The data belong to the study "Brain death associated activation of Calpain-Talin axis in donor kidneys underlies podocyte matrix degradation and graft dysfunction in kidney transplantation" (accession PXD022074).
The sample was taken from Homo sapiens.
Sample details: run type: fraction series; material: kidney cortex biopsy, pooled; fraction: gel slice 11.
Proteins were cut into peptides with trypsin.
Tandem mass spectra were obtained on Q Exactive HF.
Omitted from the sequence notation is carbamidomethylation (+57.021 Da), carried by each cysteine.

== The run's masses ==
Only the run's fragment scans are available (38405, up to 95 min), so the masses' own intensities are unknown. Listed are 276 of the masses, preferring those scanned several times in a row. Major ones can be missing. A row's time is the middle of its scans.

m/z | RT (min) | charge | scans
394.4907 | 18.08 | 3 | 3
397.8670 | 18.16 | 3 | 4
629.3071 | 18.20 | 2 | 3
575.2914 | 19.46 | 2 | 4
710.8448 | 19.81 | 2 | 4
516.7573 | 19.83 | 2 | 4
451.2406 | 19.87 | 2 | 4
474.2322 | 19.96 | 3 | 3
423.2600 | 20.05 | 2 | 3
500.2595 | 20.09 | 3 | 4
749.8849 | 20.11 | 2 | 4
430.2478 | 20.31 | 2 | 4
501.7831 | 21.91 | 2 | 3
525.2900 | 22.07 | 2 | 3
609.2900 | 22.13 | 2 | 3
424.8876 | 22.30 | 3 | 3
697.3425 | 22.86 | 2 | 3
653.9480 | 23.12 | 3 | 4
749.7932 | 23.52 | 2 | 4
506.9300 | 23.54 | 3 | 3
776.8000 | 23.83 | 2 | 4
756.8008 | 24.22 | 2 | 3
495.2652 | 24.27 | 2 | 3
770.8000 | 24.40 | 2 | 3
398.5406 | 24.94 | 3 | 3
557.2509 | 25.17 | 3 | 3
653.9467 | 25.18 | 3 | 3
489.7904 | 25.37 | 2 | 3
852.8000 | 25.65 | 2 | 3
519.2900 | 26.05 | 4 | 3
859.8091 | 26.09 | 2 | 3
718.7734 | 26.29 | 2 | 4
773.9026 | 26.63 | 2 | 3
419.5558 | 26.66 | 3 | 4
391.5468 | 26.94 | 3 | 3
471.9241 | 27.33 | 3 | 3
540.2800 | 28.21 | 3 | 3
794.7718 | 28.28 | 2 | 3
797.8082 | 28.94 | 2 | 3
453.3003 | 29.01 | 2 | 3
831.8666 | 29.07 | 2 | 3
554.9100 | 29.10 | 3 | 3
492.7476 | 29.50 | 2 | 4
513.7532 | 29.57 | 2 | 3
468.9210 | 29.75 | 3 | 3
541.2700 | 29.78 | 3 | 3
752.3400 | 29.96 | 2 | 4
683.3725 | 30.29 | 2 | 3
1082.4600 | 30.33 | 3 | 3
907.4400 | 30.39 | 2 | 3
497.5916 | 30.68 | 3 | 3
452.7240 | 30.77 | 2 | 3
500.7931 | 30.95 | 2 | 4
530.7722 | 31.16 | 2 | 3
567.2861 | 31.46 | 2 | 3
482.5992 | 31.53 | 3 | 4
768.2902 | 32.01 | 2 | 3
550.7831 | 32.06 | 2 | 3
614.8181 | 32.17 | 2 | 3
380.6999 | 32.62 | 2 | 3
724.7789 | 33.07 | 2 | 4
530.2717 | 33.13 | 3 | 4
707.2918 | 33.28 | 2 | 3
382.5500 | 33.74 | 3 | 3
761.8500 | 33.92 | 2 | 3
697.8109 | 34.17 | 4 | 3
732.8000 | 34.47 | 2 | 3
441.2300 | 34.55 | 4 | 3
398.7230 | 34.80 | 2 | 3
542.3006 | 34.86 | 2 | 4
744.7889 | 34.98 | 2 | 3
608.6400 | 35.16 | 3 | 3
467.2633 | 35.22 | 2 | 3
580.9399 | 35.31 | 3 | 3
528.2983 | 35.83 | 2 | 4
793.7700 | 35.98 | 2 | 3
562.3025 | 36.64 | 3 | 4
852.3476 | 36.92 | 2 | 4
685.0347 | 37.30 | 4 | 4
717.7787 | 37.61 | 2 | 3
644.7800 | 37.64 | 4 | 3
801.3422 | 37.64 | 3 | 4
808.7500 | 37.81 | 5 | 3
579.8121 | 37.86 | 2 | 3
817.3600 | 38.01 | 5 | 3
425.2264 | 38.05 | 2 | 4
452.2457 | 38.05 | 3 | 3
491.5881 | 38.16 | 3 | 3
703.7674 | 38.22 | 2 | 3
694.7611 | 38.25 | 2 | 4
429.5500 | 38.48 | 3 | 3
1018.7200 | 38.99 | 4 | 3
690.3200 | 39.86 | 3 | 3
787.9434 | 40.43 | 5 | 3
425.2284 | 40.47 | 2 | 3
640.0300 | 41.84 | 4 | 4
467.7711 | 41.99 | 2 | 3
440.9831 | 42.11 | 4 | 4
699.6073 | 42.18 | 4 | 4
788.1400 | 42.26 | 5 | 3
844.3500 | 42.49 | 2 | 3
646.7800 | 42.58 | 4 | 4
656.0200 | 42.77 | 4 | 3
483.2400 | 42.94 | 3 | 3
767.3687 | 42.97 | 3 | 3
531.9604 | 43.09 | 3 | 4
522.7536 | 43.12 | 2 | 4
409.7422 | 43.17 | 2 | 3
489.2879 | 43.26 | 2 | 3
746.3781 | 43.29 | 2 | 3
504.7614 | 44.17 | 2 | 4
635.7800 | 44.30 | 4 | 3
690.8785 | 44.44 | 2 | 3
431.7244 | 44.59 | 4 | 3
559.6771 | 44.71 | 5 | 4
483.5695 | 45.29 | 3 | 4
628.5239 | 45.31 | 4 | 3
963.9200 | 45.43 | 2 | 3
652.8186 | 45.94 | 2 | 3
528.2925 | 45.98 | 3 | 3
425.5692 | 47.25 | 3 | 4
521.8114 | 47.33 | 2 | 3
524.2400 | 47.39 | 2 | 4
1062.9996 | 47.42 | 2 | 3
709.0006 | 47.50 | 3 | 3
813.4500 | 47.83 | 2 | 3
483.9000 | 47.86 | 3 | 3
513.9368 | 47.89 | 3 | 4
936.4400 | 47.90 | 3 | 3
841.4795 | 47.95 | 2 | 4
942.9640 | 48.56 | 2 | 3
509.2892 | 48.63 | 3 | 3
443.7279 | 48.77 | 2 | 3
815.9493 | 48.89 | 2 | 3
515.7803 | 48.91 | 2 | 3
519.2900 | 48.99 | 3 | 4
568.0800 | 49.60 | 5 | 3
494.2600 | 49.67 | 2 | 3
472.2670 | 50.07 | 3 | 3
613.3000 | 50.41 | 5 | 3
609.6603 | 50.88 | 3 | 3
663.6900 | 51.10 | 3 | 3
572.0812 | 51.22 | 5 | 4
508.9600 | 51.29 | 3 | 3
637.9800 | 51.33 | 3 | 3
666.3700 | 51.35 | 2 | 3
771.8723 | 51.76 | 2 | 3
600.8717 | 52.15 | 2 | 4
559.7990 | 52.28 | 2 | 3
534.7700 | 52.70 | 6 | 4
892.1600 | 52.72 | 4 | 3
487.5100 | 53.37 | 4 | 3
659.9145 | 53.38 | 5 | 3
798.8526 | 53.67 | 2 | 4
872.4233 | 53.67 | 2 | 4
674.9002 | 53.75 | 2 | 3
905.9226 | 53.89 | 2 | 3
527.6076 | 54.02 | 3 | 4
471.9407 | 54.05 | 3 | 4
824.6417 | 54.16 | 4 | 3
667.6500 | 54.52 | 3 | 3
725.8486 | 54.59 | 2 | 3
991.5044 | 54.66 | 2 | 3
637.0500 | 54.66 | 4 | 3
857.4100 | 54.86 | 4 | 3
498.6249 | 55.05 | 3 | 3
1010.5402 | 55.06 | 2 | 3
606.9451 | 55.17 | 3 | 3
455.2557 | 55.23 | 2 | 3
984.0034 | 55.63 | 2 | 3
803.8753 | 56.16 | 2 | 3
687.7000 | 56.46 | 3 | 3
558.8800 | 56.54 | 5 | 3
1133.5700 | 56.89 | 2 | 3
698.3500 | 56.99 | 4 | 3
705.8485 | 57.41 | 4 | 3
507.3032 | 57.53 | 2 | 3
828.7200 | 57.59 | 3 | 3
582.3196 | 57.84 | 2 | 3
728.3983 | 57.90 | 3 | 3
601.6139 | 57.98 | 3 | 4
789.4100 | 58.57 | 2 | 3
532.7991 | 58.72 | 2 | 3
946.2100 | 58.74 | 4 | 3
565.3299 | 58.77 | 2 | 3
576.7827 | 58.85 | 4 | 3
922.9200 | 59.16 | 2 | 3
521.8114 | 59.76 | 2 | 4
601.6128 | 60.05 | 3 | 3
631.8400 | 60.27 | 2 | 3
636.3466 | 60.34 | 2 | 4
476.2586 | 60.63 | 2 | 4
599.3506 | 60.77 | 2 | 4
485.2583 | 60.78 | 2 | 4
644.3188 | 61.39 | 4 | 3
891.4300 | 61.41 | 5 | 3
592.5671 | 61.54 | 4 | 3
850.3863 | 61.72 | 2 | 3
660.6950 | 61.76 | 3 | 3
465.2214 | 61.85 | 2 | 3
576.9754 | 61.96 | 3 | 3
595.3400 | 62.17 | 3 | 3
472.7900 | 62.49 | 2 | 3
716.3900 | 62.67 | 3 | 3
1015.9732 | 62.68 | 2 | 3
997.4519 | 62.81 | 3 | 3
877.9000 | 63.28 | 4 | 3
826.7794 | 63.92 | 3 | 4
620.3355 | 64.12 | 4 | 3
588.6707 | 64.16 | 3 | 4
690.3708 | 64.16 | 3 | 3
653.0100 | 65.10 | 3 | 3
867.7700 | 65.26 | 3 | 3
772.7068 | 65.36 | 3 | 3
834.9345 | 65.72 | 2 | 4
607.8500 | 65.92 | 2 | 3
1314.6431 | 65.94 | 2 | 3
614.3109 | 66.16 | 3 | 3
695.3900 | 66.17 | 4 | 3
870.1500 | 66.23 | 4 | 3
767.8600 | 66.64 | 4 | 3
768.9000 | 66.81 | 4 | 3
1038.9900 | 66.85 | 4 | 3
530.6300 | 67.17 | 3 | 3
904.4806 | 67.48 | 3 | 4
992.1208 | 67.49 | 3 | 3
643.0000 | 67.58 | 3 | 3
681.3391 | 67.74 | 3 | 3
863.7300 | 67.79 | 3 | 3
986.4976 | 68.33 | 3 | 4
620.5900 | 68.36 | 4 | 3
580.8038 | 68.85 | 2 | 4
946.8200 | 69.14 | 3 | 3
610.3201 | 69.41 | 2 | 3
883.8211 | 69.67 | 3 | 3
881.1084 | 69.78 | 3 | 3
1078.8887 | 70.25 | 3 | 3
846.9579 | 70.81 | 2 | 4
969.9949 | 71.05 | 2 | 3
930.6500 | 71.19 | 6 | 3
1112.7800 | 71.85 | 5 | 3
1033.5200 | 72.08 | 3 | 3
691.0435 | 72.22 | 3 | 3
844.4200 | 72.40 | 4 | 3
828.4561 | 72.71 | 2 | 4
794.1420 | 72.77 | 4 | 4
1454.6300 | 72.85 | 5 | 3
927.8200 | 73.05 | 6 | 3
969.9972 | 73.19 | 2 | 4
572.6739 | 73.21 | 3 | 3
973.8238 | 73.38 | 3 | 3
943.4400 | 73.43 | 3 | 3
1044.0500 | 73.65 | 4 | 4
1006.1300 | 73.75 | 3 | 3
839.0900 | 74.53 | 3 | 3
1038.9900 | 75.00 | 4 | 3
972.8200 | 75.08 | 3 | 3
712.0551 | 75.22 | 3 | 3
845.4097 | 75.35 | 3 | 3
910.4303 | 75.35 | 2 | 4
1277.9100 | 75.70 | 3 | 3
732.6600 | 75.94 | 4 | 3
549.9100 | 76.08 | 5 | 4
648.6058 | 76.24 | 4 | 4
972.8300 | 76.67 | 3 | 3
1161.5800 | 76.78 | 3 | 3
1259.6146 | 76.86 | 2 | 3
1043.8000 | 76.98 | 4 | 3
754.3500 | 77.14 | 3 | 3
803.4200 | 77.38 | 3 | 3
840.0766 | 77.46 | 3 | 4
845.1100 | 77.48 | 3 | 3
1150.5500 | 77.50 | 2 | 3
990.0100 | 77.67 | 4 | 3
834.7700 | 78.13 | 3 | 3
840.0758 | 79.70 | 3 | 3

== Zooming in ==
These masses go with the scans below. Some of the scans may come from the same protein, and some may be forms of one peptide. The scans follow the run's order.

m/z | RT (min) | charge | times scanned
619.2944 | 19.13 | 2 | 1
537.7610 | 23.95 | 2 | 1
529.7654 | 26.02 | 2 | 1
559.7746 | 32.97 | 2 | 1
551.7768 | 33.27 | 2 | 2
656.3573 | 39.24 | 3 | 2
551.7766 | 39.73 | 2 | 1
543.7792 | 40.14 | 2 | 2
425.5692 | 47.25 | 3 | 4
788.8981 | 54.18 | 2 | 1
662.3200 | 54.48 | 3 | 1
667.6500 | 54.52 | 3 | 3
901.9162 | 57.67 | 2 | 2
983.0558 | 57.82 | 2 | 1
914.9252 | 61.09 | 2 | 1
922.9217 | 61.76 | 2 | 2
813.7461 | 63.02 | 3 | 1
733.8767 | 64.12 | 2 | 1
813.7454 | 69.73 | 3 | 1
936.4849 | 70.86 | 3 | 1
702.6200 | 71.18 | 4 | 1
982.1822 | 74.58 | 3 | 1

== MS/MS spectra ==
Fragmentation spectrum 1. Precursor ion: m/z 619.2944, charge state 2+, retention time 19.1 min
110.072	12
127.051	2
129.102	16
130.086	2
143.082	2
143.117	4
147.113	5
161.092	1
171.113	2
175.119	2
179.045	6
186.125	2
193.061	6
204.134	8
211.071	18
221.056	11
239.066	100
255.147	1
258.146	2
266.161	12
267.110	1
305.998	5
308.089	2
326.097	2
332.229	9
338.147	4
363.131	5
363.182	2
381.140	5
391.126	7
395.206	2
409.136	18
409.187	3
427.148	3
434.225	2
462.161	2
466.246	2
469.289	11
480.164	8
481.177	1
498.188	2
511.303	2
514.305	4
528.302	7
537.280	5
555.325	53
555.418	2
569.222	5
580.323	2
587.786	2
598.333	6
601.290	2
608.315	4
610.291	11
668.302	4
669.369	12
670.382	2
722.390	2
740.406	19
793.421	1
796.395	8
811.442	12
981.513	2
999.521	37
Peak labels: 147.113: y1 | 204.134: y2 | 332.229: y3 | 469.289: y4 | 598.333: y5 | 669.369: y6 | 740.406: y7 | 811.442: y8 | 999.521: y10 | 239.066: b2 | 326.097: b3 | 427.148: b4 | 498.188: b5 | 569.222: b6 | 129.102: y1-H2O | 130.086: y1-NH3 | 186.125: y2-H2O | 580.323: y5-H2O | 722.390: y7-H2O | 793.421: y8-H2O | 981.513: y10-H2O | 221.056: b2-H2O | 308.089: b3-H2O | 409.136: b4-H2O | 480.164: b5-H2O | 211.071: a2 | 610.291: prec-H2O²⁺ | 143.082: AA internal | 266.161: HK internal | 267.110: EH internal | 338.147: AEH internal | 395.206: EHK internal | 409.187: AAEH internal | 110.072: imm H
Best hit: SESTAAAEHKGK with a sodium ion in place of a proton (+21.982 Da) (unlocalised)
How sure: highly likely
Close rivals: none close
Protein: Phosphoenolpyruvate carboxykinase [GTP], mitochondrial (PCK2, Q16822)

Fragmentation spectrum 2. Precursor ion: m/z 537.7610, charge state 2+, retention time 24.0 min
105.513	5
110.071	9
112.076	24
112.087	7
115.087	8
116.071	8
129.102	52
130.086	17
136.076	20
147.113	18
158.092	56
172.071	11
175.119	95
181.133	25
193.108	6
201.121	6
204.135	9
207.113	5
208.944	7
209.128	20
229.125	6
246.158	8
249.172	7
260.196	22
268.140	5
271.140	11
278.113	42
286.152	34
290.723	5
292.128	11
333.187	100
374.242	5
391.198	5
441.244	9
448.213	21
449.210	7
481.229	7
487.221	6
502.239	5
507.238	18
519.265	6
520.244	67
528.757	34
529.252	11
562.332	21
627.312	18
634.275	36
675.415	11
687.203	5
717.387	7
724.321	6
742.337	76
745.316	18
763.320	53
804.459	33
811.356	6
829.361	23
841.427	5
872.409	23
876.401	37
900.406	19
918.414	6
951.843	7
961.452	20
Peak labels: 175.119: y1 | 246.158: y2 | 333.187: y3 | 448.213: y4 | 634.275: y6 | 763.320: y7 | 876.401: y8 | 441.244: b3 | 627.312: b5 | 742.337: b6 | 829.361: b7 | 900.406: b8 | 158.092: y1-NH3 | 229.125: y2-NH3 | 745.316: y7-H2O | 724.321: b6-H2O | 811.356: b7-H2O | 872.409: a8 | 528.757: prec-H2O²⁺ | 529.252: prec-NH3²⁺ | 112.087: imm R-NH3
Best hit: [Acetyl]-RLEGEDSAR
How sure: highly likely
Close rivals: none close
Protein: Phosphoenolpyruvate carboxykinase [GTP], mitochondrial (PCK2, Q16822)

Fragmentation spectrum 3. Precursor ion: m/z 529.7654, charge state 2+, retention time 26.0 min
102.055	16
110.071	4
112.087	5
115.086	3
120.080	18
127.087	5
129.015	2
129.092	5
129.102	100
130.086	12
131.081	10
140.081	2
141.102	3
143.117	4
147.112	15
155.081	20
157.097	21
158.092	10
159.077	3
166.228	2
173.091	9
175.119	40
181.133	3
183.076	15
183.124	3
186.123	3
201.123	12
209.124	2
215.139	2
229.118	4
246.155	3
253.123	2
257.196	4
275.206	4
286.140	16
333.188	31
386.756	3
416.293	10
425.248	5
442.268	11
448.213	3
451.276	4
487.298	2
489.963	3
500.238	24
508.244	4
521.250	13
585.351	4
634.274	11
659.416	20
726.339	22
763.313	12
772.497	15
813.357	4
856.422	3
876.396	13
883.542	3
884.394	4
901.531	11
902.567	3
Compared with scan 2, the neutral mass is about 15.99 Da lighter. The peaks in common include scan 2's y1, y2, y3, y4, y6, y7 and y8. Moved by the same mass: scan 2's b3 to 425.248, b6 to 726.339, b7 to 813.357.
Peak labels: 175.119: y1 | 246.155: y2 | 333.188: y3 | 448.213: y4 | 634.274: y6 | 763.313: y7 | 876.396: y8 | 183.124: b1 | 425.248: b3 | 726.339: b6 | 813.357: b7 | 884.394: b8 | 158.092: y1-NH3 | 521.250: prec-NH3²⁺ | 102.055: imm E | 112.087: imm R-NH3
Best hit: [Delta:H(2)C(2)]-RLEGEDSAR
How sure: highly likely
Close rivals: none close
Protein: Phosphoenolpyruvate carboxykinase [GTP], mitochondrial (PCK2, Q16822)

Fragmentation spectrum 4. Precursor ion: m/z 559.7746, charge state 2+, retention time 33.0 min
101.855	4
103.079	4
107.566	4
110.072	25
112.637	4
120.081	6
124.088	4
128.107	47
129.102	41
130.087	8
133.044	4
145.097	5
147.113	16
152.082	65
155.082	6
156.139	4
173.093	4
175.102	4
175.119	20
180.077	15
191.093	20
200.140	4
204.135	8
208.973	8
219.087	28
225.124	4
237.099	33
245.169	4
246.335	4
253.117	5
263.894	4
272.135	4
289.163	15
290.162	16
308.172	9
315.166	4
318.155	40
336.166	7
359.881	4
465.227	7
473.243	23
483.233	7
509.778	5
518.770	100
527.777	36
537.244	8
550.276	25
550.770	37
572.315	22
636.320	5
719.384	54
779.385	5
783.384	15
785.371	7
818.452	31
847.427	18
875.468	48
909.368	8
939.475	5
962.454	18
Peak labels: 175.119: y1 | 537.244: y5 | 636.320: y6 | 783.384: y7 | 939.475: y9 | 180.077: b1 | 237.099: b2 | 336.166: b3 | 483.233: b4 | 572.315: y6-CH4SO | 719.384: y7-CH4SO | 818.452: y8-CH4SO | 219.087: b2-H2O | 318.155: b3-H2O | 465.227: b4-H2O | 779.385: b8-H2O | 152.082: a1 | 308.172: a3 | 527.777: prec-CH4SO²⁺ | 550.770: prec-H2O²⁺ | 315.166: VGSA internal | 110.072: imm H | 120.081: imm F
Best hit: [Acetyl]-HGVFVGSAM[Oxidation]R
How sure: more likely than not
Close rivals: none close
Protein: Phosphoenolpyruvate carboxykinase [GTP], mitochondrial (PCK2, Q16822), if the peptide is right

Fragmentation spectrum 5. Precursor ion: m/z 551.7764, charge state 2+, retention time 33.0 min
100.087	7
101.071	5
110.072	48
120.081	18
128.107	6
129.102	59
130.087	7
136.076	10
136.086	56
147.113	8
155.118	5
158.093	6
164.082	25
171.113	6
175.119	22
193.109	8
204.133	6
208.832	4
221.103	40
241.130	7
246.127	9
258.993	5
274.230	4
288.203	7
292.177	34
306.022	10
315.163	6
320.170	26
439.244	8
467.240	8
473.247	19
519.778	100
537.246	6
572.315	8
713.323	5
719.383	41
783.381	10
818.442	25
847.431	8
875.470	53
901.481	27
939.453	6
Peak labels: 175.119: y1 | 537.246: y5 | 783.381: y7 | 164.082: b1 | 221.103: b2 | 320.170: b3 | 467.240: b4 | 158.093: y1-NH3 | 473.247: y5-CH4SO | 572.315: y6-CH4SO | 719.383: y7-CH4SO | 875.470: y9-CH4SO | 136.086: a1 | 193.109: a2 | 292.177: a3 | 439.244: a4 | 519.778: prec-CH4SO²⁺ | 110.072: imm H | 120.081: imm F
Best hit: [Delta:H(2)C(2)]-HGVFVGSAM[Oxidation]R
How sure: more likely than not
Close rivals: none close
Protein: Phosphoenolpyruvate carboxykinase [GTP], mitochondrial (PCK2, Q16822), if the peptide is right

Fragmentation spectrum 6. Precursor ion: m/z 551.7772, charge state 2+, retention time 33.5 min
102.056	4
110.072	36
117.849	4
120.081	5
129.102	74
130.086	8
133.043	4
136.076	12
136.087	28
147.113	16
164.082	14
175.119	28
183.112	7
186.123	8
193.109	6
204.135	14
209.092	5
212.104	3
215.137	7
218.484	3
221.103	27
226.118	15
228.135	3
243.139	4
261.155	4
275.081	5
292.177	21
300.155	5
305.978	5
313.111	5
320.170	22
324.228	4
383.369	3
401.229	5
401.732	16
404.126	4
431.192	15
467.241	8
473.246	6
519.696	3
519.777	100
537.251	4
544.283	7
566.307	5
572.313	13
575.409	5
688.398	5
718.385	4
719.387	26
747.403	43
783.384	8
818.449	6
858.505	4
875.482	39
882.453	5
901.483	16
Peak labels: 175.119: y1 | 537.251: y5 | 783.384: y7 | 882.453: y8 | 164.082: b1 | 221.103: b2 | 320.170: b3 | 467.241: b4 | 566.307: b5 | 473.246: y5-CH4SO | 572.313: y6-CH4SO | 719.387: y7-CH4SO | 818.449: y8-CH4SO | 136.087: a1 | 193.109: a2 | 292.177: a3 | 519.777: prec-CH4SO²⁺ | 110.072: imm H | 120.081: imm F
Best hit: [Delta:H(2)C(2)]-HGVFVGSAM[Oxidation]R
How sure: more likely than not
Close rivals: none close
Protein: Phosphoenolpyruvate carboxykinase [GTP], mitochondrial (PCK2, Q16822), if the peptide is right

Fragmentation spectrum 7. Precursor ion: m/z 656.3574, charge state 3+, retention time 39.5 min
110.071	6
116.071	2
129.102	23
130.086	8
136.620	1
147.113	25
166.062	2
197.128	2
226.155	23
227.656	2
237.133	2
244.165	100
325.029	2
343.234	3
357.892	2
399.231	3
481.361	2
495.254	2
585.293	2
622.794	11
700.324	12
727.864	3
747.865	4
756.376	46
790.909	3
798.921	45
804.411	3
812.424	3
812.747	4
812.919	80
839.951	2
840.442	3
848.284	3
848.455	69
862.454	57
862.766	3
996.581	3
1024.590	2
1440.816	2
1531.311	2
Peak labels: 147.113: y1 | 244.165: y2 | 343.234: y3 | 399.231: b3 | 585.293: b5 | 700.324: b6 | 622.794: b11²⁺ | 727.864: b13²⁺ | 756.376: b14²⁺ | 812.919: b15²⁺ | 862.454: b16²⁺ | 129.102: y1-H2O | 130.086: y1-NH3 | 226.155: y2-H2O | 840.442: y16-H2O²⁺ | 747.865: b14-NH3²⁺ | 804.411: b15-NH3²⁺ | 197.128: VP internal
Best hit: RLEGEDSARETPIGLVPK
How sure: almost certain
Close rivals: none close
Protein: Phosphoenolpyruvate carboxykinase [GTP], mitochondrial (PCK2, Q16822)

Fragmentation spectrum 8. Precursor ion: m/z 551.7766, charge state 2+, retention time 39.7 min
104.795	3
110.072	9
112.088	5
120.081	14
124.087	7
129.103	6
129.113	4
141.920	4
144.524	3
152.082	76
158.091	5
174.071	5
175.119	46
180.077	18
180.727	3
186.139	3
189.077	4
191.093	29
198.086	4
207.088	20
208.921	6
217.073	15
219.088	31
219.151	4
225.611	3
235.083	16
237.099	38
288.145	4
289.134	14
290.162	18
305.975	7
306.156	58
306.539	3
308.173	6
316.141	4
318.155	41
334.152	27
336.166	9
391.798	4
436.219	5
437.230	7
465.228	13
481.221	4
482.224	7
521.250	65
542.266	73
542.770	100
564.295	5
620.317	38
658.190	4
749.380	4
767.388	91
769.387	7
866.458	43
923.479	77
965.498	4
Peak labels: 175.119: y1 | 306.156: y2 | 521.250: y5 | 620.317: y6 | 767.388: y7 | 866.458: y8 | 923.479: y9 | 180.077: b1 | 237.099: b2 | 336.166: b3 | 158.091: y1-NH3 | 289.134: y2-NH3 | 749.380: y7-H2O | 219.088: b2-H2O | 318.155: b3-H2O | 465.228: b4-H2O | 564.295: b5-H2O | 152.082: a1 | 308.173: a3 | 542.770: prec-H2O²⁺ | 110.072: imm H | 112.088: imm R-NH3 | 120.081: imm F | 129.113: imm R
Best hit: [Acetyl]-HGVFVGSAMR
How sure: highly likely
Close rivals: none close
Protein: Phosphoenolpyruvate carboxykinase [GTP], mitochondrial (PCK2, Q16822)

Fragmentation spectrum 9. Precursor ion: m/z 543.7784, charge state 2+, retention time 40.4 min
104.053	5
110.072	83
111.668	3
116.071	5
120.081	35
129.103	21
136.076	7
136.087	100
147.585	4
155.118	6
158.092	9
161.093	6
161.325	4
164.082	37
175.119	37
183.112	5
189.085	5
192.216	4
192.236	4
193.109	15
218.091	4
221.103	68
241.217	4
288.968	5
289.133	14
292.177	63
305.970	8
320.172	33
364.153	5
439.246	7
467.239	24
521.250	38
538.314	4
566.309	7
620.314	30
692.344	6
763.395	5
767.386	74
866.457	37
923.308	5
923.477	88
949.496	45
Relative to scan 8, the neutral mass is about 16.00 Da lighter. Recurring here: that scan's y1, y5, y6, y7, y8 and y9. Moved by the same mass: that scan's b1 to 164.082, b2 to 221.103, b3 to 320.172.
Peak labels: 175.119: y1 | 521.250: y5 | 620.314: y6 | 767.386: y7 | 866.457: y8 | 923.477: y9 | 164.082: b1 | 221.103: b2 | 320.172: b3 | 467.239: b4 | 566.309: b5 | 158.092: y1-NH3 | 289.133: y2-NH3 | 763.395: b8-H2O | 136.087: a1 | 193.109: a2 | 292.177: a3 | 439.246: a4 | 538.314: a5 | 104.053: imm M | 110.072: imm H | 120.081: imm F
Best hit: [Delta:H(2)C(2)]-HGVFVGSAMR
How sure: highly likely
Close rivals: none close
Protein: Phosphoenolpyruvate carboxykinase [GTP], mitochondrial (PCK2, Q16822)

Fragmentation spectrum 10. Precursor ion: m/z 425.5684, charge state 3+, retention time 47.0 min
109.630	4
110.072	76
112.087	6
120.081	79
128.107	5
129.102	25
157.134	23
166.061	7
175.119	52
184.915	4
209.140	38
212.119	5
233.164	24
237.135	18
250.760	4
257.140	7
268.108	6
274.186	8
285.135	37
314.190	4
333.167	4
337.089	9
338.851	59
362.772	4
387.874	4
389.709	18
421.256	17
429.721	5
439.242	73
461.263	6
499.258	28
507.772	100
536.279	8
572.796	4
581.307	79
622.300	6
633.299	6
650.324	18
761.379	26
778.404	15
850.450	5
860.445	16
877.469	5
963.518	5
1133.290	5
Peak labels: 175.119: y1 | 778.404: y5 | 389.709: y5²⁺ | 877.469: y6 | 439.242: y6²⁺ | 507.772: y7²⁺ | 338.851: y7³⁺ | 581.307: y8²⁺ | 387.874: y8³⁺ | 314.190: y2-NH3 | 461.263: y3-NH3 | 761.379: y5-NH3 | 860.445: y6-NH3 | 499.258: y7-NH3²⁺ | 572.796: y8-NH3²⁺ | 233.164: a2 | 209.140: HV-CO internal | 237.135: HV internal | 257.140: FH-CO internal | 285.135: FH internal | 110.072: imm H | 112.087: imm R-NH3 | 120.081: imm F
Best hit: IFHVNWFRR
How sure: almost certain
Close rivals: none close
Protein: Phosphoenolpyruvate carboxykinase [GTP], mitochondrial (PCK2, Q16822)
Probably mixed in: AIKLTVNDFVR (3+), giving 274.186: y2 | 421.256: y3 | 536.279: y4 | 650.324: y5 | 963.518: y8

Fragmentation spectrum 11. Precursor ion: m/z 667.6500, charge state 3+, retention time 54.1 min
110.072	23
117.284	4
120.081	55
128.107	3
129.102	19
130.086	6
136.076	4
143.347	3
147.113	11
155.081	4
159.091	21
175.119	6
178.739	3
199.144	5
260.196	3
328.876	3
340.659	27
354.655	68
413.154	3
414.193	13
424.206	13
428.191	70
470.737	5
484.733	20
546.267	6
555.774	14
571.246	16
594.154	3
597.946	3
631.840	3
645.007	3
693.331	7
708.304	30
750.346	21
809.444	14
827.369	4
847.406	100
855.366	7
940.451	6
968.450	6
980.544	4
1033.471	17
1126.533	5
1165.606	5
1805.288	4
Peak labels: 175.119: y1 | 546.267: y5 | 693.331: y6 | 750.346: y7 | 847.406: y8 | 424.206: y8²⁺ | 1033.471: y9 | 571.246: b5 | 708.304: b6 | 354.655: b6²⁺ | 855.366: b7 | 428.191: b7²⁺ | 968.450: b8 | 484.733: b8²⁺ | 155.081: PG internal | 110.072: imm H | 120.081: imm F | 159.091: imm W
Best hit: [Acetyl]-RDEAGHFLWPGFGENAR
How sure: more likely than not
Close rivals: none close
Protein: Phosphoenolpyruvate carboxykinase [GTP], mitochondrial (PCK2, Q16822), if the peptide is right

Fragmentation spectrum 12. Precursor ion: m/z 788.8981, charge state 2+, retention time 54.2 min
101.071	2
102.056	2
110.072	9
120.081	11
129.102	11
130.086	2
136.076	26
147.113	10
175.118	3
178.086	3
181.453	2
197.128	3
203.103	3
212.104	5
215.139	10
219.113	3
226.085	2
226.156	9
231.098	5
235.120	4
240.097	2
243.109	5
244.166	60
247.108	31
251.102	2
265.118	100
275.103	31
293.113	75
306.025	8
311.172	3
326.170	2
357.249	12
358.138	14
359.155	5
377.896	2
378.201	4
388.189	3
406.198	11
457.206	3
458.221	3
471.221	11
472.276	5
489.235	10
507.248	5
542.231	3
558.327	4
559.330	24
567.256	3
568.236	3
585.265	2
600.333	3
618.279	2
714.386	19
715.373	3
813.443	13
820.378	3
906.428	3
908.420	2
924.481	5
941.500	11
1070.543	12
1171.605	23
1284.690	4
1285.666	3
Peak labels: 147.113: y1 | 244.166: y2 | 357.249: y3 | 472.276: y4 | 600.333: y5 | 714.386: y6 | 813.443: y7 | 941.500: y8 | 1070.543: y9 | 1171.605: y10 | 1284.690: y11 | 293.113: b2 | 406.198: b3 | 507.248: b4 | 129.102: y1-H2O | 130.086: y1-NH3 | 226.156: y2-H2O | 924.481: y8-NH3 | 715.373: y12-H2O²⁺ | 275.103: b2-H2O | 388.189: b3-H2O | 489.235: b4-H2O | 618.279: b5-H2O | 102.056: a1 | 265.118: a2 | 378.201: a3 | 197.128: LT-H2O internal | 203.103: TE-CO internal | 215.139: LT internal | 231.098: TE internal | 243.109: NQ internal | 326.170: DLP internal | 358.138: NQD internal | 359.155: TEQ internal | 457.206: VNQD internal | 458.221: TEQV internal | 471.221: EQVN internal | 101.071: imm Q | 136.076: imm Y
Best hit: [Acetyl]-SYLTEQVNQDLPK
How sure: highly likely
Close rivals: none close
Protein: Phosphoenolpyruvate carboxykinase [GTP], mitochondrial (PCK2, Q16822)

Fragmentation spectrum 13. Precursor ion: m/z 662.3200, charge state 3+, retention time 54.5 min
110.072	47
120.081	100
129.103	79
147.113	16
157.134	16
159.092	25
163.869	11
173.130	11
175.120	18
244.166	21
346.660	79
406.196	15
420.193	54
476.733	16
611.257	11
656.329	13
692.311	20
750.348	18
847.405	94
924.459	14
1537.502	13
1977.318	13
Peak labels: 175.120: y1 | 750.348: y7 | 847.405: y8 | 692.311: b6 | 346.660: b6²⁺ | 420.193: b7²⁺ | 476.733: b8²⁺ | 110.072: imm H | 120.081: imm F | 159.092: imm W
Best hit: [Delta:H(2)C(2)]-RDEAGHFLWPGFGENAR
How sure: less likely
Close rivals: none close
Protein: Phosphoenolpyruvate carboxykinase [GTP], mitochondrial (PCK2, Q16822), if the peptide is right

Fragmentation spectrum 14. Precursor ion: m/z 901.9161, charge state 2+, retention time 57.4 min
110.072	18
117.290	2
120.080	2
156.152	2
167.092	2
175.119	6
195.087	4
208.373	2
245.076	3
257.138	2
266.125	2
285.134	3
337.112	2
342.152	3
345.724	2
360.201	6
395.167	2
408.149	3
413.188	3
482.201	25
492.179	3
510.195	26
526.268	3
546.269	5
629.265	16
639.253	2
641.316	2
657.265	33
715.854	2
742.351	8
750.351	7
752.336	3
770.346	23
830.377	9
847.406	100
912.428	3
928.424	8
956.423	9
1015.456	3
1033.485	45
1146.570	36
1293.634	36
Peak labels: 175.119: y1 | 360.201: y3 | 546.269: y5 | 750.351: y7 | 847.406: y8 | 1033.485: y9 | 1146.570: y10 | 1293.634: y11 | 715.854: y12²⁺ | 245.076: b2 | 510.195: b5 | 657.265: b6 | 770.346: b7 | 956.423: b8 | 830.377: y8-NH3 | 492.179: b5-H2O | 639.253: b6-H2O | 752.336: b7-H2O | 482.201: a5 | 629.265: a6 | 742.351: a7 | 167.092: GH-CO internal | 195.087: GH internal | 257.138: HF-CO internal | 266.125: AGH internal | 285.134: HF internal | 395.167: EAGH internal | 110.072: imm H | 120.080: imm F
Best hit: DEAGHFLWPGFGENAR
How sure: almost certain
Close rivals: none close
Protein: Phosphoenolpyruvate carboxykinase [GTP], mitochondrial (PCK2, Q16822)

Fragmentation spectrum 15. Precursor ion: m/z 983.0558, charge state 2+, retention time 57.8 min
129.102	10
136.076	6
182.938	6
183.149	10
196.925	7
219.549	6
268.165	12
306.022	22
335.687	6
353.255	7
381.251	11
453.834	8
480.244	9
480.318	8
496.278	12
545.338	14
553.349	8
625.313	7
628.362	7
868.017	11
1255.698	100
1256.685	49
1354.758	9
Peak labels: 545.338: y5 | 1255.698: y12 | 628.362: y12²⁺ | 1354.758: y13 | 868.017: y17²⁺ | 480.244: b5-H2O | 268.165: PIG internal | 381.251: PIGL internal | 480.318: PIGLV internal
Best hit: ETPIGLVPKEGALDLSGLR
How sure: about even
Close rivals: none close
Protein: Phosphoenolpyruvate carboxykinase [GTP], mitochondrial (PCK2, Q16822), if the peptide is right

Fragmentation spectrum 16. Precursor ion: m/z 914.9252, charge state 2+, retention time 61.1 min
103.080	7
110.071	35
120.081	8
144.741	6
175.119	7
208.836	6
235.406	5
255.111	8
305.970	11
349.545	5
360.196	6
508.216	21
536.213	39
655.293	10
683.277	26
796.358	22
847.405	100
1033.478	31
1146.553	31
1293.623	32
Peak labels: 175.119: y1 | 360.196: y3 | 847.405: y8 | 1033.478: y9 | 1146.553: y10 | 1293.623: y11 | 536.213: b5 | 683.277: b6 | 796.358: b7 | 508.216: a5 | 110.071: imm H | 120.081: imm F
Best hit: [Delta:H(2)C(2)]-DEAGHFLWPGFGENAR
How sure: about even
Close rivals: none close
Protein: Phosphoenolpyruvate carboxykinase [GTP], mitochondrial (PCK2, Q16822), if the peptide is right

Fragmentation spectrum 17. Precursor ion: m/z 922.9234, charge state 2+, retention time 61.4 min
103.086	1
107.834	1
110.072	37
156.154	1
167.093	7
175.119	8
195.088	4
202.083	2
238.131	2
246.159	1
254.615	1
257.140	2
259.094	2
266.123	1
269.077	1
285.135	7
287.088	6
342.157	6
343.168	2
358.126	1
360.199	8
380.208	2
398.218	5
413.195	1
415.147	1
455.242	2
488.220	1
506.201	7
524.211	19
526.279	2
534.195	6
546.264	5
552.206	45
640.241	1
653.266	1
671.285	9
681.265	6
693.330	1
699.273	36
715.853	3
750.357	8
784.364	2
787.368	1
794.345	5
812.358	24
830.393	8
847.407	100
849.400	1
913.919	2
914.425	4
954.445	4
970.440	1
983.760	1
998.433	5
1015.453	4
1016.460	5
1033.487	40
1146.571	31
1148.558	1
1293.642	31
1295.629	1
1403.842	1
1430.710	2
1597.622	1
Relative to scan 14, the neutral mass is about 42.01 Da heavier. Recurring here: scan 14's y3, y5, y7, y8, y9, y10, y11 and y12²⁺. Moved by the same mass: scan 14's b2 to 287.088, b5 to 552.206, b6 to 699.273, b7 to 812.358, b8 to 998.433.
Peak labels: 175.119: y1 | 246.159: y2 | 360.199: y3 | 546.264: y5 | 693.330: y6 | 750.357: y7 | 847.407: y8 | 1033.487: y9 | 1146.571: y10 | 1293.642: y11 | 1430.710: y12 | 715.853: y12²⁺ | 287.088: b2 | 358.126: b3 | 415.147: b4 | 552.206: b5 | 699.273: b6 | 812.358: b7 | 998.433: b8 | 1016.460: y9-NH3 | 269.077: b2-H2O | 534.195: b5-H2O | 681.265: b6-H2O | 794.345: b7-H2O | 259.094: a2 | 524.211: a5 | 784.364: a7 | 970.440: a8 | 913.919: prec-H2O²⁺ | 167.093: GH-CO internal | 195.088: GH internal | 257.140: HF-CO internal | 266.123: AGH internal | 285.135: HF internal | 342.157: GHF internal | 398.218: HFL internal | 413.195: AGHF internal | 455.242: GHFL internal | 110.072: imm H | 914.425: prec-H2O²⁺ 13C
Best hit: [Acetyl]-DEAGHFLWPGFGENAR
How sure: highly likely
Close rivals: none close
Protein: Phosphoenolpyruvate carboxykinase [GTP], mitochondrial (PCK2, Q16822)

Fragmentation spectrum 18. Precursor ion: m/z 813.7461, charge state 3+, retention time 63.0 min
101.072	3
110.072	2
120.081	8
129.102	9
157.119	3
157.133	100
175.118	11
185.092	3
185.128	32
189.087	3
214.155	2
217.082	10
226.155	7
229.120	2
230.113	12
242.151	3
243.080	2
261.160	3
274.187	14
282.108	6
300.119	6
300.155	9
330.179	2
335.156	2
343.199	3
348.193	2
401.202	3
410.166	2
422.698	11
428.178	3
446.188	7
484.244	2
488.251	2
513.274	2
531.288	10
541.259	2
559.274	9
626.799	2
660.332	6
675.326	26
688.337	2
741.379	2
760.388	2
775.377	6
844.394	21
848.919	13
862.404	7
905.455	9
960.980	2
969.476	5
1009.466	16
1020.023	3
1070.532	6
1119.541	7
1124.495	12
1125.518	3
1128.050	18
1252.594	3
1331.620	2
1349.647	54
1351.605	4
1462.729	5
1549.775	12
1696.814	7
Peak labels: 175.118: y1 | 274.187: y2 | 531.288: y4 | 660.332: y5 | 862.404: y6 | 1009.466: y7 | 1124.495: y8 | 1252.594: y9 | 626.799: y9²⁺ | 1349.647: y10 | 675.326: y10²⁺ | 1462.729: y11 | 1549.775: y12 | 775.377: y12²⁺ | 1696.814: y13 | 848.919: y13²⁺ | 905.455: y14²⁺ | 1020.023: y16²⁺ | 1070.532: y17²⁺ | 1128.050: y18²⁺ | 185.128: b2 | 300.155: b3 | 401.202: b4 | 513.274: y4-H2O | 844.394: y6-H2O | 422.698: y6-H2O²⁺ | 1331.620: y10-H2O | 960.980: y15-NH3²⁺ | 1119.541: y18-NH3²⁺ | 484.244: b5-H2O | 157.133: a2 | 189.087: DT-CO internal | 214.155: QL-CO internal | 217.082: DT internal | 226.155: PK internal | 229.120: ID internal | 230.113: TQ internal | 242.151: QL internal | 261.160: LF internal | 330.179: LFS-H2O internal | 343.199: TQL internal | 348.193: LFS internal | 446.188: DTTQ internal | 488.251: PKDF internal | 101.072: imm Q | 120.081: imm F
Best hit: AIDTTQLFSLPKDFW[Oxidation]EQEVR
How sure: highly likely
Close rivals: none close
Protein: Phosphoenolpyruvate carboxykinase [GTP], mitochondrial (PCK2, Q16822)

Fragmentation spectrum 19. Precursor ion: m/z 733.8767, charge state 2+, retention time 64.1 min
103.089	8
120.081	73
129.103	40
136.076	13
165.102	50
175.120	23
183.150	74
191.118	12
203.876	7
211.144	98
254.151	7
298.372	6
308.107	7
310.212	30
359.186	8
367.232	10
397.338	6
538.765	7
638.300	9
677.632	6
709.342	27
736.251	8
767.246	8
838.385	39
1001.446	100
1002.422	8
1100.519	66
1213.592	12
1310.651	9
Peak labels: 175.120: y1 | 638.300: y4 | 709.342: y5 | 838.385: y6 | 1001.446: y7 | 1100.519: y8 | 1213.592: y9 | 1310.651: y10 | 254.151: b3 | 367.232: b4 | 129.103: a2 | 183.150: PL-CO internal | 211.144: PL internal | 310.212: VPL internal | 120.081: imm F | 136.076: imm Y
Best hit: GVPLVYEAFNW[Oxidation]R
How sure: more likely than not
Close rivals: none close
Protein: Phosphoenolpyruvate carboxykinase [GTP], mitochondrial (PCK2, Q16822), if the peptide is right

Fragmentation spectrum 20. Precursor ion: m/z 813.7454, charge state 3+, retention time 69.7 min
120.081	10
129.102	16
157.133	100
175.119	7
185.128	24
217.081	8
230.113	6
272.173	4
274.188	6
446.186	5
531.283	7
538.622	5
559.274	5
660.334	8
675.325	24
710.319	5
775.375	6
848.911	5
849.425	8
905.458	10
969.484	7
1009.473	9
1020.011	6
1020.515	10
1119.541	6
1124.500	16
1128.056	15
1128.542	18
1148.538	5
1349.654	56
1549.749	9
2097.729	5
Same precursor as scan 18, but 7 min later. Shared peaks include scan 18's y10, y10²⁺, y12, y12²⁺, y13²⁺, y14²⁺, y16²⁺ and y18²⁺.
Peak labels: 175.119: y1 | 274.188: y2 | 531.283: y4 | 660.334: y5 | 1009.473: y7 | 1124.500: y8 | 1349.654: y10 | 675.325: y10²⁺ | 1549.749: y12 | 775.375: y12²⁺ | 848.911: y13²⁺ | 905.458: y14²⁺ | 969.484: y15²⁺ | 1020.011: y16²⁺ | 1128.056: y18²⁺ | 185.128: b2 | 1119.541: y18-NH3²⁺ | 157.133: a2 | 217.081: DT internal | 230.113: TQ internal | 446.186: DTTQ internal | 120.081: imm F | 1020.515: y16²⁺ 13C
Best hit: AIDTTQLFSLPKDFW[Oxidation]EQEVR
How sure: more likely than not
Close rivals: none close
Protein: Phosphoenolpyruvate carboxykinase [GTP], mitochondrial (PCK2, Q16822), if the peptide is right

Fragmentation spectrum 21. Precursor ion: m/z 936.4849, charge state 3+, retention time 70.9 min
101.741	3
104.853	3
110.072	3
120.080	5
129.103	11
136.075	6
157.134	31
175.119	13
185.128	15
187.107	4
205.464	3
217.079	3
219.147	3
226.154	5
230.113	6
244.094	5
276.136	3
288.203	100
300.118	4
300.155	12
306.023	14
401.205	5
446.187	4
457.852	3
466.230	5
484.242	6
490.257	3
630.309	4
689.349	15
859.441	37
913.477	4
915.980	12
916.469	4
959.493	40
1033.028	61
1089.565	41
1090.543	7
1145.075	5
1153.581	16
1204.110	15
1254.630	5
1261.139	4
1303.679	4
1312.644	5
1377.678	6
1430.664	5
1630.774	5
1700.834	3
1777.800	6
Relative to scan 18, the neutral mass is about 368.22 Da heavier. The peaks in common include that scan's b2, b3, b4 and y1. Moved by the same mass, divided by the ion's charge: scan 18's y7 to 1377.678 (y10 here), y10²⁺ to 859.441 (y13²⁺ here), y12²⁺ to 959.493 (y15²⁺ here), y13²⁺ to 1033.028 (y16²⁺ here), y14²⁺ to 1089.565 (y17²⁺ here).
Peak labels: 175.119: y1 | 288.203: y2 | 1377.678: y10 | 689.349: y10²⁺ | 859.441: y13²⁺ | 915.980: y14²⁺ | 959.493: y15²⁺ | 1033.028: y16²⁺ | 1089.565: y17²⁺ | 1204.110: y19²⁺ | 185.128: b2 | 300.155: b3 | 401.205: b4 | 630.309: b6 | 1700.834: y13-NH3 | 1145.075: y18-NH3²⁺ | 484.242: b5-H2O | 157.134: a2 | 226.154: PK internal | 230.113: TQ internal | 446.187: DTTQ internal | 120.080: imm F
Best hit: AIDTTQLFSLPKDFWEQEVRDIR
How sure: almost certain
Close rivals: none close
Protein: Phosphoenolpyruvate carboxykinase [GTP], mitochondrial (PCK2, Q16822)

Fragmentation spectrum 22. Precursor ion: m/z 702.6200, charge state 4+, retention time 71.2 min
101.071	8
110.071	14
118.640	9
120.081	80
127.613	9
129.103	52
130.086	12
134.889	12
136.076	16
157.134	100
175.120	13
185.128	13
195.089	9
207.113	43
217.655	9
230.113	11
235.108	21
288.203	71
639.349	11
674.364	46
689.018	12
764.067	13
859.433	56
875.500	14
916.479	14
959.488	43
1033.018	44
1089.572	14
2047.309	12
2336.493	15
The same neutral mass as scan 21, in a different charge state and at about the same time. Recurring here: that scan's b2, y1, y2, y13²⁺, y15²⁺, y16²⁺ and y17²⁺.
Peak labels: 175.120: y1 | 288.203: y2 | 859.433: y13²⁺ | 959.488: y15²⁺ | 1033.018: y16²⁺ | 689.018: y16³⁺ | 1089.572: y17²⁺ | 185.128: b2 | 157.134: a2 | 207.113: FS-CO internal | 230.113: TQ internal | 235.108: FS internal | 101.071: imm Q | 120.081: imm F
Best hit: AIDTTQLFSLPKDFWEQEVRDIR
How sure: highly likely
Close rivals: none close
Protein: Phosphoenolpyruvate carboxykinase [GTP], mitochondrial (PCK2, Q16822)

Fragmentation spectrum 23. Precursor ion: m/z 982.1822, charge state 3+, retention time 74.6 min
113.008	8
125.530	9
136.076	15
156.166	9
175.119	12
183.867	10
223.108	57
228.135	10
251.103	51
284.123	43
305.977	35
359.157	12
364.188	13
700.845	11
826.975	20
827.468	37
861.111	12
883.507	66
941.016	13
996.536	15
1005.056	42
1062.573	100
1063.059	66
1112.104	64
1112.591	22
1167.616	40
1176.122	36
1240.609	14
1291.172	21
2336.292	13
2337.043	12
Peak labels: 175.119: y1 | 826.975: y14²⁺ | 883.507: y15²⁺ | 941.016: y16²⁺ | 1005.056: y17²⁺ | 1062.573: y18²⁺ | 1112.104: y19²⁺ | 1176.122: y20²⁺ | 1291.172: y22²⁺ | 251.103: b2 | 364.188: b3 | 996.536: y17-NH3²⁺ | 1167.616: y20-NH3²⁺ | 223.108: a2 | 228.135: QV internal | 359.157: TEQ internal | 136.076: imm Y
Best hit: SYLTEQVN[Deamidated]QDLPKEVLAELEALERR
How sure: highly likely
Close rivals: none close
Protein: Phosphoenolpyruvate carboxykinase [GTP], mitochondrial (PCK2, Q16822)

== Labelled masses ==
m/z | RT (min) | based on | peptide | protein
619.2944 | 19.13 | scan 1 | SESTAAAEHKGK + a sodium ion in place of a proton (+21.982 Da) (site open) | PCK2
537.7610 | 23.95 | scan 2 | [Acetyl]-RLEGEDSAR | PCK2
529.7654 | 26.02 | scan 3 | [Delta:H(2)C(2)]-RLEGEDSAR | PCK2
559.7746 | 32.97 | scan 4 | [Acetyl]-HGVFVGSAM[Oxidation]R (uncertain) | PCK2, if the peptide is right
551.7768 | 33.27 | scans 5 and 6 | [Delta:H(2)C(2)]-HGVFVGSAM[Oxidation]R (uncertain) | PCK2, if the peptide is right
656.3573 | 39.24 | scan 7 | RLEGEDSARETPIGLVPK | PCK2
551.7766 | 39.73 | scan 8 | [Acetyl]-HGVFVGSAMR | PCK2
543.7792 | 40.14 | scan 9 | [Delta:H(2)C(2)]-HGVFVGSAMR | PCK2
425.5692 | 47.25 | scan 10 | IFHVNWFRR | PCK2
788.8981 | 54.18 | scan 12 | [Acetyl]-SYLTEQVNQDLPK | PCK2
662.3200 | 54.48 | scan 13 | [Delta:H(2)C(2)]-RDEAGHFLWPGFGENAR (only a guess) | PCK2, if the peptide is right
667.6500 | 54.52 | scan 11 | [Acetyl]-RDEAGHFLWPGFGENAR (uncertain) | PCK2, if the peptide is right
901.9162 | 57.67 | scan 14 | DEAGHFLWPGFGENAR | PCK2
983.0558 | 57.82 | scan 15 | ETPIGLVPKEGALDLSGLR (uncertain) | PCK2, if the peptide is right
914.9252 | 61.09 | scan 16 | [Delta:H(2)C(2)]-DEAGHFLWPGFGENAR (only a guess) | PCK2, if the peptide is right
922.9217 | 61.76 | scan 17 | [Acetyl]-DEAGHFLWPGFGENAR | PCK2
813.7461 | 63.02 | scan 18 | AIDTTQLFSLPKDFW[Oxidation]EQEVR | PCK2
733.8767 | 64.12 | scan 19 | GVPLVYEAFNW[Oxidation]R (uncertain) | PCK2, if the peptide is right
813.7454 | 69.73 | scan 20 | AIDTTQLFSLPKDFW[Oxidation]EQEVR (uncertain) | PCK2, if the peptide is right
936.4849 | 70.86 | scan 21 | AIDTTQLFSLPKDFWEQEVRDIR | PCK2
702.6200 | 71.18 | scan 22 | AIDTTQLFSLPKDFWEQEVRDIR | PCK2
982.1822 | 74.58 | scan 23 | SYLTEQVN[Deamidated]QDLPKEVLAELEALERR | PCK2

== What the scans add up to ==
- Scans 1, 2, 3, 7, 8, 9, 10, 12, 14, 17, 18, 21, 22 and 23: 10 peptides of Phosphoenolpyruvate carboxykinase [GTP], mitochondrial (PCK2, Q16822). These scans cover residues 470-491, 529-553, 561-578 and 589-636 of its 640 residues. Scans 4, 5, 6, 11, 13, 15, 16, 19 and 20 may belong here too.